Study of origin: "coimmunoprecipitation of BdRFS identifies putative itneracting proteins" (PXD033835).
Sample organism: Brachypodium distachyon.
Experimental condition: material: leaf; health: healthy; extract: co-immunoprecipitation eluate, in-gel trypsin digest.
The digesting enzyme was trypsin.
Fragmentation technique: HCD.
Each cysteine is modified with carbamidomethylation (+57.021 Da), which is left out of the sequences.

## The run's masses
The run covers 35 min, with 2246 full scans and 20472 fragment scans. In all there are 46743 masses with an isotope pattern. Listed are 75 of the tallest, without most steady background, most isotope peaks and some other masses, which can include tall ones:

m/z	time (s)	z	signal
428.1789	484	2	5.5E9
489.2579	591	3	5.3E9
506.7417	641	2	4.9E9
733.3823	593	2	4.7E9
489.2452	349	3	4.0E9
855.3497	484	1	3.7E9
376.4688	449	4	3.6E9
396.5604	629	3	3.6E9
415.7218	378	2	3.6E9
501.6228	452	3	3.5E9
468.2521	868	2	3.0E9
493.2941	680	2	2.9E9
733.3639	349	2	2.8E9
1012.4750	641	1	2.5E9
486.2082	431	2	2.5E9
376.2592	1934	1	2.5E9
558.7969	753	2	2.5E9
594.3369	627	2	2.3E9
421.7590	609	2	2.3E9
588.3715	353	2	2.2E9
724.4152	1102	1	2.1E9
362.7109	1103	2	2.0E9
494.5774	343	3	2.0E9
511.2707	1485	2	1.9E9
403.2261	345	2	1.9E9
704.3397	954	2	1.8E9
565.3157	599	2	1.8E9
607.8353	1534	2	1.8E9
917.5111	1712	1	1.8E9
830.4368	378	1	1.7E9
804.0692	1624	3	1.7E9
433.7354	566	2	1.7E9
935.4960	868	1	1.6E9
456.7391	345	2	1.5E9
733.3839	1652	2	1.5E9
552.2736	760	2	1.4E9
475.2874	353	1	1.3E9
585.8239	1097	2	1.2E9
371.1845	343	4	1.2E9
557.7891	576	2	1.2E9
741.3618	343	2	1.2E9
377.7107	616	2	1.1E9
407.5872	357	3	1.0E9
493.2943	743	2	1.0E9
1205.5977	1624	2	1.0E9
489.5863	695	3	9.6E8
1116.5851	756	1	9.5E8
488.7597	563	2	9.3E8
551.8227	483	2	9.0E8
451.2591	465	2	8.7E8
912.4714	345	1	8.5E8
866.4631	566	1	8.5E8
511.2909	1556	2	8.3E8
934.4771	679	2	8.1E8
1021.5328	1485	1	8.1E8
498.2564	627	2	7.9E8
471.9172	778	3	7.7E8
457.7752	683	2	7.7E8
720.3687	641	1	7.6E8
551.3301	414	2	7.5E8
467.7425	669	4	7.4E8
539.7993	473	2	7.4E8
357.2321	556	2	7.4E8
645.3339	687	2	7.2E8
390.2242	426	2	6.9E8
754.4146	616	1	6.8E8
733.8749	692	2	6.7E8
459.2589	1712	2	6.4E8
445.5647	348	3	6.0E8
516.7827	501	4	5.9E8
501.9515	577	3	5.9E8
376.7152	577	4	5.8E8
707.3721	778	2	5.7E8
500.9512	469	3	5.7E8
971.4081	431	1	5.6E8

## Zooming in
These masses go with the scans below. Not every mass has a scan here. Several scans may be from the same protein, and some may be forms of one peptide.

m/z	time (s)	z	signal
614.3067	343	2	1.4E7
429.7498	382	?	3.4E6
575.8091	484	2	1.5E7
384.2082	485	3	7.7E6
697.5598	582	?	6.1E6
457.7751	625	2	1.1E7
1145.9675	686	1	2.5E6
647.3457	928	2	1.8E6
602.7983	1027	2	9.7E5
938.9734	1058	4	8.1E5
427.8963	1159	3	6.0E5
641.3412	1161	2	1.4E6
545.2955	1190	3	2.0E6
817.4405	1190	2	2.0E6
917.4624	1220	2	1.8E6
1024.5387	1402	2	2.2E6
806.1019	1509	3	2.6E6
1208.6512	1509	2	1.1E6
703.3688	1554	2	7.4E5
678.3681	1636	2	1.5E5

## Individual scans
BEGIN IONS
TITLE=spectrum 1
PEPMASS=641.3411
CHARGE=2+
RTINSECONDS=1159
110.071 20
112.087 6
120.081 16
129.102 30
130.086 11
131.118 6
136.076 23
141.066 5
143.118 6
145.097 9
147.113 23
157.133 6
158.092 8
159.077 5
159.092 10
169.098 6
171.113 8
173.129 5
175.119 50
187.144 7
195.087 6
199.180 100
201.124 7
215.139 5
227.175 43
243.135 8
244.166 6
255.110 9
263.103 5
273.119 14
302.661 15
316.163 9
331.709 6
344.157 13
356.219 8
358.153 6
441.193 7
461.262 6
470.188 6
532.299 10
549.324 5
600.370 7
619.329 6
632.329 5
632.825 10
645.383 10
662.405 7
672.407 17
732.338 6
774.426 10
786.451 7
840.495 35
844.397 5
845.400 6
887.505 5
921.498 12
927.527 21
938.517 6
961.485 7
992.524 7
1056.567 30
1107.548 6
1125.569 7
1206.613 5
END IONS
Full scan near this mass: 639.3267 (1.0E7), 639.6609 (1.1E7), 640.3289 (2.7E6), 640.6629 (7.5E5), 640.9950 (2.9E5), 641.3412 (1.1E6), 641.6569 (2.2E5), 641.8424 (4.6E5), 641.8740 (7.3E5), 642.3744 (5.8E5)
Candidate sequences:
- GTNAFELAFRR (confidence 99%)
Protein: Elongation factor Ts, mitochondrial (LOC100836461, I1HXX8)
Labelled peaks: 175.119 y1+, 549.324 y4+, 662.405 y5+, 331.709 y5++, 938.517 y7+, 159.077 b2+, 273.119 b3+, 344.157 b4+, 1107.548 b10+, 158.092 y1-NH3+, 461.262 y3-NH3+, 532.299 y4-NH3+, 645.383 y5-NH3+, 774.426 y6-NH3+, 921.498 y7-NH3+, 992.524 y8-NH3+, 141.066 b2-H2O+, 255.110 b3-H2O+, 316.163 a4+, 632.329 prec-H2O++, 632.825 prec-NH3++, 112.087 imm(R-NH3), 120.081 imm(F)

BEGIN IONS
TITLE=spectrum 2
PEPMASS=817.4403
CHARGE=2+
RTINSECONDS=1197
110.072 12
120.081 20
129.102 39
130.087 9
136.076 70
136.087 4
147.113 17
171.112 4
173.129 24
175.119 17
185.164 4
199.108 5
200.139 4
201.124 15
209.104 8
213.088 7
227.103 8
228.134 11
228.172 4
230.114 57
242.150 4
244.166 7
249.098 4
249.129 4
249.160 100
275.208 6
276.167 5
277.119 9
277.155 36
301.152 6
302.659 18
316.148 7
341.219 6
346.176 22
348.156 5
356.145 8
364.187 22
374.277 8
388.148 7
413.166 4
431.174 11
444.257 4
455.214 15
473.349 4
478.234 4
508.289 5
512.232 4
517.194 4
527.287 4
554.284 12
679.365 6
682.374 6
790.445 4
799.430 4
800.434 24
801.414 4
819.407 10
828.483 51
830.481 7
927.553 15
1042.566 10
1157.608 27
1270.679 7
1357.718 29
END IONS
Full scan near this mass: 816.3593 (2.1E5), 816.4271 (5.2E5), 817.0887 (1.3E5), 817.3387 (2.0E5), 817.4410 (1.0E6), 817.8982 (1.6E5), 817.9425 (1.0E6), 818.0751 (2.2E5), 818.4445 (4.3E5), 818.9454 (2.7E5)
Candidate sequences:
- YISIDDVPEEVVKK (confidence 99%)
Protein: Elongation factor Ts, mitochondrial (LOC100836461, I1HXX8)
Labelled peaks: 147.113 y1+, 275.208 y2+, 374.277 y3+, 473.349 y4+, 828.483 y7+, 927.553 y8+, 1157.608 y10+, 1270.679 y11+, 1357.718 y12+, 679.365 y12++, 277.155 b2+, 364.187 b3+, 129.102 y1-H2O+, 130.087 y1-NH3+, 346.176 b3-H2O+, 249.160 a2+, 173.129 int. IS-CO, 199.108 int. PE-CO, 201.124 int. IS, 227.103 int. PE, 228.172 int. VK, 316.148 int. SID, 356.145 int. PEE, 455.214 int. VPEE, 554.284 int. PEEVV, 682.374 int. PEEVVK, 136.076 imm(Y)

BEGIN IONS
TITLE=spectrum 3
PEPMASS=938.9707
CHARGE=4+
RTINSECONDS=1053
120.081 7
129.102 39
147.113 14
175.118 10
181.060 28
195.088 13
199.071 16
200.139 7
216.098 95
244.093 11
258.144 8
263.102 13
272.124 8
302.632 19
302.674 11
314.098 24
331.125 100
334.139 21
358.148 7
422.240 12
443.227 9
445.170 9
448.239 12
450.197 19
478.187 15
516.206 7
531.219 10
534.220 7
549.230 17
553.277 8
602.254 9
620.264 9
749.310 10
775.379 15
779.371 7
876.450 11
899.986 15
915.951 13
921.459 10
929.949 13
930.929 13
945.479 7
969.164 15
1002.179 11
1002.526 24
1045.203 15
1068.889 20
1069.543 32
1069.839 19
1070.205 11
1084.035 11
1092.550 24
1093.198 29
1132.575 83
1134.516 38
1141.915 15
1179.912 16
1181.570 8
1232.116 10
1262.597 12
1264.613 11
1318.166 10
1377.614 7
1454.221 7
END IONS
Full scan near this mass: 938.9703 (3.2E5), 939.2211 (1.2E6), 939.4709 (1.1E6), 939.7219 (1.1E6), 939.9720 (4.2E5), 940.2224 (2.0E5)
Candidate sequences:
- SQDFAAEVAAQTAAKPPPAAPLKDDKPEETTETAEK (confidence 99%)
Protein: Elongation factor Ts, mitochondrial (LOC100836461, I1HXX8)
Labelled peaks: 147.113 y1+, 448.239 y4+, 779.371 y7+, 1134.516 y10+, 1262.597 y11+, 1377.614 y12+, 915.951 y16++, 1084.035 y20++, 1132.575 y21++, 1232.116 y23++, 1318.166 y25++, 945.479 y27+++, 969.164 y28+++, 1002.179 y29+++, 1045.203 y30+++, 1068.889 y31+++, 1092.550 y32+++, 1179.912 y34+++, 216.098 b2+, 331.125 b3+, 478.187 b4+, 549.230 b5+, 620.264 b6+, 749.310 b7+, 129.102 y1-H2O+, 258.144 y2-H2O+, 199.071 b2-NH3+, 314.098 b3-NH3+, 531.219 b5-H2O+, 602.254 b6-H2O+, 450.197 a4+, 200.139 int. AK, 244.093 int. QD, 263.102 int. DF, 272.124 int. AAE, 334.139 int. DFA, 120.081 imm(F)

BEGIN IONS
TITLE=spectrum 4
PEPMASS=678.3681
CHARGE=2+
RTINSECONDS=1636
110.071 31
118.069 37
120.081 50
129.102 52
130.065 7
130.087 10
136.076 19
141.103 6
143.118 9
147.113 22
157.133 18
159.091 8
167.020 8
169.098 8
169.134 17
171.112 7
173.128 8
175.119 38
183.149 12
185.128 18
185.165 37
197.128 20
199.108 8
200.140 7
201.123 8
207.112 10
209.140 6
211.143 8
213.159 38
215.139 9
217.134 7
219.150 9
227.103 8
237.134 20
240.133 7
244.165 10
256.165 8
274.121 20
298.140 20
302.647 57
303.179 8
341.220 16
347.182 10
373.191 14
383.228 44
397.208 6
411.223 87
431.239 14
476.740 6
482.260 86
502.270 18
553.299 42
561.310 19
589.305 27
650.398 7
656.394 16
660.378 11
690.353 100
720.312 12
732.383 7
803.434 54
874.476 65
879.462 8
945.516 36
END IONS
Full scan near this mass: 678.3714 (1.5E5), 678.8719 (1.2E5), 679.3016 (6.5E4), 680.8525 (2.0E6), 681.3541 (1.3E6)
Candidate sequences:
- (pyro)-QSVLAAITSAQQR (confidence 99%)
Protein: eRF1/Pelota-like N-terminal domain-containing protein (LOC100844328, I1GP16)
Labelled peaks: 175.119 y1+, 303.179 y2+, 431.239 y3+, 502.270 y4+, 589.305 y5+, 690.353 y6+, 803.434 y7+, 874.476 y8+, 945.516 y9+, 298.140 b3+, 411.223 b4+, 482.260 b5+, 553.299 b6+, 383.228 a4+, 157.133 int. LA-CO, 185.128 int. LA, 185.165 int. VL-CO, 197.128 int. IT-H2O, 213.159 int. VL, 215.139 int. IT, 256.165 int. LAA

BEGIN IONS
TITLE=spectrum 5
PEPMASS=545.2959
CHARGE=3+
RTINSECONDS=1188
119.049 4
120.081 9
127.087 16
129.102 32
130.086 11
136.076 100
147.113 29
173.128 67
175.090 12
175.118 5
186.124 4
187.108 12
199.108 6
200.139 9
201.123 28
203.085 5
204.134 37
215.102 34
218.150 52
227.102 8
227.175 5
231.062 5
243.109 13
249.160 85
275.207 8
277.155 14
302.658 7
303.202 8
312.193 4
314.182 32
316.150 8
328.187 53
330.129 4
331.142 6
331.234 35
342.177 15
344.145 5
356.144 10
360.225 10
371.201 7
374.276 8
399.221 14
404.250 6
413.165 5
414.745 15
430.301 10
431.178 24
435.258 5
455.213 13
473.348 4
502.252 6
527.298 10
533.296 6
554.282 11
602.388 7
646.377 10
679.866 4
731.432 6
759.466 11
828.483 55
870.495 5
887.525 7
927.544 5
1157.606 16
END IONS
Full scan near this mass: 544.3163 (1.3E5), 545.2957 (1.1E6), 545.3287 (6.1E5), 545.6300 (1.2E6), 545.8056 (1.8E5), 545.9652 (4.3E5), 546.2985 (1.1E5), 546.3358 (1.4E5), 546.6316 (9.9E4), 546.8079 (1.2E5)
The same neutral mass as scan 2, in a different charge state and at about the same time. Shared peaks include scan 2's b2+, y1+, y2+, y3+, y4+, y7+, y8+ and y10+.
Candidate sequences:
- YISIDDVPEEVVKK (confidence 99%)
Protein: Elongation factor Ts, mitochondrial (LOC100836461, I1HXX8)
Labelled peaks: 147.113 y1+, 275.207 y2+, 374.276 y3+, 473.348 y4+, 602.388 y5+, 731.432 y6+, 828.483 y7+, 414.745 y7++, 927.544 y8+, 1157.606 y10+, 277.155 b2+, 129.102 y1-H2O+, 130.086 y1-NH3+, 249.160 a2+, 316.150 int. SID, 328.187 int. EVV, 330.129 int. DDV, 344.145 int. IDD, 356.144 int. PEE, 431.178 int. SIDD, 455.213 int. VPEE, 554.282 int. PEEVV, 136.076 imm(Y)
Probably mixed in: AMQLLESGLK/2 at m/z 545.30, with 203.085 b2+, 331.142 b3+, 404.250 y4+, 533.296 y5+, 646.377 y6+, 759.466 y7+, 887.525 y8+

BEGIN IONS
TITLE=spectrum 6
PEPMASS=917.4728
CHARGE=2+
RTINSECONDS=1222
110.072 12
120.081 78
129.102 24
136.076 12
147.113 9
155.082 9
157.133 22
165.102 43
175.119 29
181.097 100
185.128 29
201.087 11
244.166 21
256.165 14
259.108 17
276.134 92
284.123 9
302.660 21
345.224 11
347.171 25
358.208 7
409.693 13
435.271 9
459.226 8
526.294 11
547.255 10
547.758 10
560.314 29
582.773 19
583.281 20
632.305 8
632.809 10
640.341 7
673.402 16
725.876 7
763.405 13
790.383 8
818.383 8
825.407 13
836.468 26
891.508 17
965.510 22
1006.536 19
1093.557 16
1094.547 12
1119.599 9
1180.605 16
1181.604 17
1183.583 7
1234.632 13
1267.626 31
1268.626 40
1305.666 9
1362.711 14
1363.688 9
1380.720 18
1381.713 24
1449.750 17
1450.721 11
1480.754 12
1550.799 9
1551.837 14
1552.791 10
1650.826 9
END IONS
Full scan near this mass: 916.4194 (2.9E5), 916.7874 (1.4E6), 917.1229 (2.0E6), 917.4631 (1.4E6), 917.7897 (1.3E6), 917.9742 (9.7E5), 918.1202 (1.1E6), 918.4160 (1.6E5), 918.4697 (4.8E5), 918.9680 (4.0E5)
Candidate sequences:
- ALAESGADIDKAQEFLR (confidence 99%)
Protein: Elongation factor Ts, mitochondrial (LOC100836461, I1HXX8)
Labelled peaks: 175.119 y1+, 435.271 y3+, 763.405 y6+, 891.508 y7+, 1006.536 y8+, 1119.599 y9+, 560.314 y9++, 1234.632 y10+, 1305.666 y11+, 1362.711 y12+, 1449.750 y13+, 825.407 y15++, 185.128 b2+, 256.165 b3+, 157.133 a2+, 120.081 imm(F)

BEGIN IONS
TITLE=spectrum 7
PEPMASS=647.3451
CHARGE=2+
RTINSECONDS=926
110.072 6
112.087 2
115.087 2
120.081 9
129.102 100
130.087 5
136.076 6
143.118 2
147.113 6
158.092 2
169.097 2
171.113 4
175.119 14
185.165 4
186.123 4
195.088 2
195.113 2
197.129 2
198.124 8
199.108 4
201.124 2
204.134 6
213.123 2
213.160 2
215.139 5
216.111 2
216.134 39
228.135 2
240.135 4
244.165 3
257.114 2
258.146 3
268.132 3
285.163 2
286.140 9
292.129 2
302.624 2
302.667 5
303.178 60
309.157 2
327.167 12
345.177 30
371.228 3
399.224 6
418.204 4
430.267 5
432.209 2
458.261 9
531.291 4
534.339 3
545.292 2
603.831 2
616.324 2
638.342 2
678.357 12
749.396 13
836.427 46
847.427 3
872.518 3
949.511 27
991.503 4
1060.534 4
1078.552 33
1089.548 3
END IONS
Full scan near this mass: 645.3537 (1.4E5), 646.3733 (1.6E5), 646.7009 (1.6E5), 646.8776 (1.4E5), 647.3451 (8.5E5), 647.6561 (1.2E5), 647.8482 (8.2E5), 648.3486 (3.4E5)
Candidate sequences:
- SKEISAFLDQR (confidence 99%)
Protein: Elongation factor Ts, mitochondrial (LOC100836461, I1HXX8)
Labelled peaks: 175.119 y1+, 303.178 y2+, 418.204 y3+, 531.291 y4+, 678.357 y5+, 749.396 y6+, 836.427 y7+, 949.511 y8+, 1078.552 y9+, 603.831 y10++, 216.134 b2+, 345.177 b3+, 458.261 b4+, 545.292 b5+, 991.503 b9+, 158.092 y1-NH3+, 1060.534 y9-H2O+, 198.124 b2-H2O+, 199.108 b2-NH3+, 327.167 b3-H2O+, 430.267 a4+, 638.342 prec-H2O++, 201.124 int. IS, 240.135 int. KE-H2O, 258.146 int. KE, 371.228 int. KEI, 112.087 imm(R-NH3), 120.081 imm(F)

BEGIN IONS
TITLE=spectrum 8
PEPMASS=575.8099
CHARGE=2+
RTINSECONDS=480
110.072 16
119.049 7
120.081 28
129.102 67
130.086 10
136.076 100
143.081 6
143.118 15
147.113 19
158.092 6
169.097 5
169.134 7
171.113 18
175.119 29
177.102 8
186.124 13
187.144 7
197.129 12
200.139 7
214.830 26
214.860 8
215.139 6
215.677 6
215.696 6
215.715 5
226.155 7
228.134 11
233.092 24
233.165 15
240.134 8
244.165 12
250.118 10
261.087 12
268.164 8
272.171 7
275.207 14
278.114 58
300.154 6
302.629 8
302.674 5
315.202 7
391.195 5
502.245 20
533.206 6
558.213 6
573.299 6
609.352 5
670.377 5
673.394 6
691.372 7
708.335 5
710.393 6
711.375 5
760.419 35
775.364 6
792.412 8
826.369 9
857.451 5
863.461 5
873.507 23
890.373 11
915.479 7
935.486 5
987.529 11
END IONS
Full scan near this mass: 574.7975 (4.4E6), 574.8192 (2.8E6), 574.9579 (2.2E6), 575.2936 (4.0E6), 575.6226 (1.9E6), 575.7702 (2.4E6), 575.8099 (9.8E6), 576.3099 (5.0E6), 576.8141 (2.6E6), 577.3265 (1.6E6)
Candidate sequences:
- YNLGEGLEKK (confidence 99%)
Protein: Elongation factor Ts, mitochondrial (LOC100836461, I1HXX8)
Labelled peaks: 147.113 y1+, 275.207 y2+, 760.419 y7+, 873.507 y8+, 278.114 b2+, 391.195 b3+, 129.102 y1-H2O+, 130.086 y1-NH3+, 261.087 b2-NH3+, 250.118 a2+, 300.154 int. LGE, 136.076 imm(Y)

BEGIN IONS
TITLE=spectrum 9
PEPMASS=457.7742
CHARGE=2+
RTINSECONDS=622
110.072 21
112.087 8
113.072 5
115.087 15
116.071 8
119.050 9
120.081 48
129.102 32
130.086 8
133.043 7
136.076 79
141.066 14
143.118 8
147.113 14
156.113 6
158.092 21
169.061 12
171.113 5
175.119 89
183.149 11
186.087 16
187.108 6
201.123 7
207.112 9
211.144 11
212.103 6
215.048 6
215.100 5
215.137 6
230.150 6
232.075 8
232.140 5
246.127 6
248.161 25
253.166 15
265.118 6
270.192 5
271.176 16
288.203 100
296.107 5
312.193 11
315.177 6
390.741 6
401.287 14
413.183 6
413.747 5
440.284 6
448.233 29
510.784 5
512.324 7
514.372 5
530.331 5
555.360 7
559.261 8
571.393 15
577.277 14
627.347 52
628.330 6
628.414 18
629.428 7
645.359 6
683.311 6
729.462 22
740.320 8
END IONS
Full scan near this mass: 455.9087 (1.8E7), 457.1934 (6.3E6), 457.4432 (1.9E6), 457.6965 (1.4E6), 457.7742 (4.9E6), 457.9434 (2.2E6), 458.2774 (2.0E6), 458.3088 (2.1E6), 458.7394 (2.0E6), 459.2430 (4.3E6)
Candidate sequences:
- ANTGGLILR (confidence 99%)
Protein: S1 motif domain-containing protein (LOC100833526, I1GKX9)
Labelled peaks: 175.119 y1+, 288.203 y2+, 401.287 y3+, 514.372 y4+, 571.393 y5+, 628.414 y6+, 729.462 y7+, 186.087 b2+, 627.347 b7+, 270.192 y2-H2O+, 271.176 y2-NH3+, 413.747 y8-NH3++, 169.061 b2-NH3+, 158.092 a2+, 143.118 int. GL-CO, 171.113 int. GL, 112.087 imm(R-NH3)

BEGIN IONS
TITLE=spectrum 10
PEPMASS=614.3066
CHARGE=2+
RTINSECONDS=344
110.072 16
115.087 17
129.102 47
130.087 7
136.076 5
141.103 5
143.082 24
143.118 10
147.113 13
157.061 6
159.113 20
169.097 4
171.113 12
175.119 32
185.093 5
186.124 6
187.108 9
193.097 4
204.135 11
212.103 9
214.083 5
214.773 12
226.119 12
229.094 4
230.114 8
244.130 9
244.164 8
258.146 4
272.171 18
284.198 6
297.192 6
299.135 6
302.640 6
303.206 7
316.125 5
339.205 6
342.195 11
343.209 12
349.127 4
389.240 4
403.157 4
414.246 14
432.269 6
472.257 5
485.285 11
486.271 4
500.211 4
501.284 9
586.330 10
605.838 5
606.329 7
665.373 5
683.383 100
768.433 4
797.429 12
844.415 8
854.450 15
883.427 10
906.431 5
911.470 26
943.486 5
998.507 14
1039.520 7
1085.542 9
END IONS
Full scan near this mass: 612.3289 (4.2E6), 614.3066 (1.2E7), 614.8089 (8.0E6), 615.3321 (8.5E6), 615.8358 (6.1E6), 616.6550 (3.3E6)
Candidate sequences:
- AASSGGNPTAAAPR (confidence 99%)
Protein: Elongation factor Ts, mitochondrial (LOC100836461, I1HXX8)
Labelled peaks: 175.119 y1+, 272.171 y2+, 343.209 y3+, 414.246 y4+, 485.285 y5+, 586.330 y6+, 683.383 y7+, 342.195 y7++, 797.429 y8+, 854.450 y9+, 911.470 y10+, 998.507 y11+, 1085.542 y12+, 143.082 b2+, 230.114 b3+, 665.373 y7-H2O+, 212.103 b3-H2O+, 299.135 b4-H2O+, 115.087 a2+, 141.103 int. AP-CO, 169.097 int. AP, 226.119 int. TAA-H2O, 229.094 int. GGN, 244.130 int. TAA, 316.125 int. SGGN

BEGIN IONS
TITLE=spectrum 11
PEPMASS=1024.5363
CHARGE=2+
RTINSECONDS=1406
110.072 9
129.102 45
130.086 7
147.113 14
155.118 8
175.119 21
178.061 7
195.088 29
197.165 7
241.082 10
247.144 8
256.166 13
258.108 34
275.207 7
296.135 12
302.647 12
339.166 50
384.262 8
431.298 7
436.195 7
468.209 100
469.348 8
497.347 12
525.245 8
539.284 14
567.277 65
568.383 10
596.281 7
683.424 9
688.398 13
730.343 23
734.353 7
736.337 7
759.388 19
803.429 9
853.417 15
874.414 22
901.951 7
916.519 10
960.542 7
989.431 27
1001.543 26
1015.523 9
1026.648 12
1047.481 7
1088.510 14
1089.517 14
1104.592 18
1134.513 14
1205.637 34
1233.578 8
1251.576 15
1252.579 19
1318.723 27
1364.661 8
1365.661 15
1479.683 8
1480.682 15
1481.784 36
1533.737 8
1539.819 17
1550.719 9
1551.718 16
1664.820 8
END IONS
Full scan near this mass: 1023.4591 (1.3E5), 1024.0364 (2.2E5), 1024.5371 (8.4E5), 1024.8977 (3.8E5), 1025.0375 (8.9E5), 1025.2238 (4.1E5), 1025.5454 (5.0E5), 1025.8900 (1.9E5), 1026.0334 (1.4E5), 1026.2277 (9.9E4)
Candidate sequences:
- (pyro)-QVQEVYLTTSLDQEGVKK (confidence 99%)
Protein: S1 motif domain-containing protein (LOC100833526, I1GKX9)
Labelled peaks: 147.113 y1+, 275.207 y2+, 431.298 y4+, 688.398 y6+, 803.429 y7+, 1104.592 y10+, 1205.637 y11+, 1318.723 y12+, 1481.784 y13+, 339.166 b3+, 468.209 b4+, 567.277 b5+, 730.343 b6+, 129.102 y1-H2O+, 130.086 y1-NH3+, 539.284 a5+, 1015.523 prec-H2O++

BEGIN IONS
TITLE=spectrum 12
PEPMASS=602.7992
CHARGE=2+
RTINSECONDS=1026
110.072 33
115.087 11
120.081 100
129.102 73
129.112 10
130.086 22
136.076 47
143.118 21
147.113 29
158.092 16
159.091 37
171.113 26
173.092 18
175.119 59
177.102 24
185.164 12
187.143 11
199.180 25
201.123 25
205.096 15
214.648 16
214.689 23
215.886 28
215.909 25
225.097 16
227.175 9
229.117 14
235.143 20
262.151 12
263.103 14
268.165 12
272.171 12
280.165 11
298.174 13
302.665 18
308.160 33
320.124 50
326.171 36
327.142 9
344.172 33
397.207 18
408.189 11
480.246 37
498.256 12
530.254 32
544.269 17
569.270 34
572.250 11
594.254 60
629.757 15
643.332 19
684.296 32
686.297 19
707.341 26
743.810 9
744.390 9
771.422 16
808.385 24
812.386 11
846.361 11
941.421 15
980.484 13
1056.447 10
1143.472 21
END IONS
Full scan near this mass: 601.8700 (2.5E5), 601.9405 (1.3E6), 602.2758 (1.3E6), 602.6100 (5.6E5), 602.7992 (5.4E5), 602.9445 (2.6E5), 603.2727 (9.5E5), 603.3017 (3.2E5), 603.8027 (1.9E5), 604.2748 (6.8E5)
Candidate sequences:
- (pyro)-QTIATIGENM(ox)K (confidence 99%)
Protein: Elongation factor Ts, mitochondrial (LOC100836461, I1HXX8)
Labelled peaks: 147.113 y1+, 408.189 y3+, 594.254 y5+, 707.341 y6+, 808.385 y7+, 326.171 b3+, 397.207 b4+, 498.256 b5+, 129.102 y1-H2O+, 130.086 y1-NH3+, 530.254 y5-CH4SO+, 744.390 y7-CH4SO+, 308.160 b3-H2O+, 480.246 b5-H2O+, 298.174 a3+

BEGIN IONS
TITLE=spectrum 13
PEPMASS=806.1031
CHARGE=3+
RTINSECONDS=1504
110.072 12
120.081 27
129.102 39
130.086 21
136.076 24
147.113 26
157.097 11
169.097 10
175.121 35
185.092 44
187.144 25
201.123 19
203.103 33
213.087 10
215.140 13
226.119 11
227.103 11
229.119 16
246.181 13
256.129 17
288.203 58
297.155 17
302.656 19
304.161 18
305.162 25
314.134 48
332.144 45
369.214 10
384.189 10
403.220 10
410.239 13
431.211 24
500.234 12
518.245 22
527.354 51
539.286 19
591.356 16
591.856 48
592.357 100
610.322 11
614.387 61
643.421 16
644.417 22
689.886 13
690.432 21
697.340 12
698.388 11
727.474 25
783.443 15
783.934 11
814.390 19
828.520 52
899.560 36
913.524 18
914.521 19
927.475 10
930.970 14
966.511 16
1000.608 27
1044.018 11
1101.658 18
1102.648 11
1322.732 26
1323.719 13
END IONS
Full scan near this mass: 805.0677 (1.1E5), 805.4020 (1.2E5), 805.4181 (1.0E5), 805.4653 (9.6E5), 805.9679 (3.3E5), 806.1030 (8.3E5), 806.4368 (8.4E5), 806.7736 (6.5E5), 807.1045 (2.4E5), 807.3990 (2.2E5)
Candidate sequences:
- TTEVSPAGAIEASTTTATISPALVK (confidence 99%)
Protein: Elongation factor Ts, mitochondrial (LOC100836461, I1HXX8)
Labelled peaks: 147.113 y1+, 246.181 y2+, 527.354 y5+, 614.387 y6+, 727.474 y7+, 828.520 y8+, 899.560 y9+, 1000.608 y10+, 1101.658 y11+, 203.103 b2+, 332.144 b3+, 431.211 b4+, 518.245 b5+, 814.390 b9+, 927.475 b10+, 129.102 y1-H2O+, 130.086 y1-NH3+, 185.092 b2-H2O+, 314.134 b3-H2O+, 500.234 b5-H2O+, 403.220 a4+, 226.119 int. PAG, 256.129 int. SPA, 297.155 int. PAGA, 369.214 int. ISPA, 410.239 int. PAGAI, 539.286 int. PAGAIE

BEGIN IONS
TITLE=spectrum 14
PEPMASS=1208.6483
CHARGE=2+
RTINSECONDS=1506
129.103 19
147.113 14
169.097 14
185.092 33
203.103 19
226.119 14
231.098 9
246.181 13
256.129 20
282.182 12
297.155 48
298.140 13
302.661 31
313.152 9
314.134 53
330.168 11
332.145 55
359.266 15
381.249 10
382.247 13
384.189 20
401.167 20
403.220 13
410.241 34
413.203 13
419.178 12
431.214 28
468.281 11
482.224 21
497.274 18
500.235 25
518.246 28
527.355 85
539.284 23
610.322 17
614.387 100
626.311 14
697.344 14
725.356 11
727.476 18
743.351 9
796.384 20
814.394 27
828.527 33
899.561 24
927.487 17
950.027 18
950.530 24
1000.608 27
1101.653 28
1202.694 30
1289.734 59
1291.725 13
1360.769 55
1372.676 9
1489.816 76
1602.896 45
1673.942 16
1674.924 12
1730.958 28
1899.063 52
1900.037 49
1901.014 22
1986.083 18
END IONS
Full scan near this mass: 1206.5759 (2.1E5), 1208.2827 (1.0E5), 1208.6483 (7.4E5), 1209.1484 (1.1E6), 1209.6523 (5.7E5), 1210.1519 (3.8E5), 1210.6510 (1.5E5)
The same neutral mass as scan 13, in a different charge state and at about the same time. Recurring here: scan 13's y2+, y5+, y6+, y7+, y8+, y9+, y10+ and y11+.
Candidate sequences:
- TTEVSPAGAIEASTTTATISPALVK (confidence 99%)
Protein: Elongation factor Ts, mitochondrial (LOC100836461, I1HXX8)
Labelled peaks: 147.113 y1+, 246.181 y2+, 359.266 y3+, 527.355 y5+, 614.387 y6+, 727.476 y7+, 828.527 y8+, 899.561 y9+, 1000.608 y10+, 1101.653 y11+, 1202.694 y12+, 1289.734 y13+, 1360.769 y14+, 1489.816 y15+, 1602.896 y16+, 1673.942 y17+, 1730.958 y18+, 1899.063 y20+, 950.027 y20++, 1986.083 y21+, 203.103 b2+, 332.145 b3+, 431.214 b4+, 518.246 b5+, 743.351 b8+, 814.394 b9+, 927.487 b10+, 129.103 y1-H2O+, 185.092 b2-H2O+, 314.134 b3-H2O+, 413.203 b4-H2O+, 500.235 b5-H2O+, 725.356 b8-H2O+, 796.384 b9-H2O+, 403.220 a4+, 169.097 int. PA, 226.119 int. PAG, 231.098 int. TE, 256.129 int. SPA, 282.182 int. PAL, 297.155 int. PAGA, 313.152 int. SPAG, 330.168 int. TEV, 381.249 int. PALV, 410.241 int. PAGAI, 539.284 int. PAGAIE, 950.530 y20++ isotope

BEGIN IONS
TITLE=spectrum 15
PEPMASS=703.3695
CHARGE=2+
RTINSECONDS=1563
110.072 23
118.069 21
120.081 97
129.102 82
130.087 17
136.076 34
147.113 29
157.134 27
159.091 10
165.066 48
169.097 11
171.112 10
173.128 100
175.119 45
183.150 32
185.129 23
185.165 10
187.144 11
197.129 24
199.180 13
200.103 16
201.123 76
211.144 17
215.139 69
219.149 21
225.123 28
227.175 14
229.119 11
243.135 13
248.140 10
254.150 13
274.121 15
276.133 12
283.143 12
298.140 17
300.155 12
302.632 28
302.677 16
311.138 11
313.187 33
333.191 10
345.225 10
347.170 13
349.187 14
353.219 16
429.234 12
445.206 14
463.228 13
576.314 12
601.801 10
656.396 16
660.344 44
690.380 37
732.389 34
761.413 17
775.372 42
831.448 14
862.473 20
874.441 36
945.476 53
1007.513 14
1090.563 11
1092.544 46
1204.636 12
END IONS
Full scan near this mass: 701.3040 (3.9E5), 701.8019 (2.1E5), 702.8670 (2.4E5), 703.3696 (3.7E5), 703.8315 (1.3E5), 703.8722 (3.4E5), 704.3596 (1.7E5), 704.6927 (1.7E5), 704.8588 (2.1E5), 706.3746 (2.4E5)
Candidate sequences:
- LAQFAVDWEAVR selected as M+1 (confidence 99%)
Protein: S1 motif domain-containing protein (LOC100833526, I1GKX9)
Labelled peaks: 175.119 y1+, 345.225 y3+, 660.344 y5+, 775.372 y6+, 874.441 y7+, 945.476 y8+, 1092.544 y9+, 185.129 b2+, 313.187 b3+, 601.801 y10-H2O++, 157.134 a2+, 300.155 int. EAV, 347.170 int. AQF, 120.081 imm(F), 159.091 imm(W)

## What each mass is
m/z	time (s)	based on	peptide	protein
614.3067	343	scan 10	AASSGGNPTAAAPR	Elongation factor Ts, mitochondrial (I1HXX8)
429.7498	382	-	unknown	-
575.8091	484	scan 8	YNLGEGLEKK	Elongation factor Ts, mitochondrial (I1HXX8)
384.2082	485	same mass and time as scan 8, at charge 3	YNLGEGLEKK	Elongation factor Ts, mitochondrial (I1HXX8)
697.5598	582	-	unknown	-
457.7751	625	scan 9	ANTGGLILR	S1 motif domain-containing protein (I1GKX9)
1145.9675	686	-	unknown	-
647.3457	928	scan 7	SKEISAFLDQR	Elongation factor Ts, mitochondrial (I1HXX8)
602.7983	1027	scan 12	(pyro)-QTIATIGENM(ox)K	Elongation factor Ts, mitochondrial (I1HXX8)
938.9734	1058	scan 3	SQDFAAEVAAQTAAKPPPAAPLKDDKPEETTETAEK	Elongation factor Ts, mitochondrial (I1HXX8)
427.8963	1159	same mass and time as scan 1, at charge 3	GTNAFELAFRR	Elongation factor Ts, mitochondrial (I1HXX8)
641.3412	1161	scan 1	GTNAFELAFRR	Elongation factor Ts, mitochondrial (I1HXX8)
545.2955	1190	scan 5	YISIDDVPEEVVKK	Elongation factor Ts, mitochondrial (I1HXX8)
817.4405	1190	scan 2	YISIDDVPEEVVKK	Elongation factor Ts, mitochondrial (I1HXX8)
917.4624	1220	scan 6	ALAESGADIDKAQEFLR	Elongation factor Ts, mitochondrial (I1HXX8)
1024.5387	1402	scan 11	(pyro)-QVQEVYLTTSLDQEGVKK	S1 motif domain-containing protein (I1GKX9)
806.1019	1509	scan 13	TTEVSPAGAIEASTTTATISPALVK	Elongation factor Ts, mitochondrial (I1HXX8)
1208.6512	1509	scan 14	TTEVSPAGAIEASTTTATISPALVK	Elongation factor Ts, mitochondrial (I1HXX8)
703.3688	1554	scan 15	LAQFAVDWEAVR selected as M+1	S1 motif domain-containing protein (I1GKX9)
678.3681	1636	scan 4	(pyro)-QSVLAAITSAQQR	eRF1/Pelota-like N-terminal domain-containing protein (I1GP16)

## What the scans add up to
- Scans 1, 2, 3, 5, 6, 7, 8, 10, 12, 13 and 14: 9 peptides of Elongation factor Ts, mitochondrial (LOC100836461, I1HXX8). These scans cover residues 212-225, 336-357, 508-532, 548-564, 631-644, 699-709 and 716-761 of its 962 residues.
- Scans 9, 11 and 15: 3 peptides of S1 motif domain-containing protein (LOC100833526, I1GKX9). These scans cover residues 77-88, 104-112 and 352-369 of its 379 residues.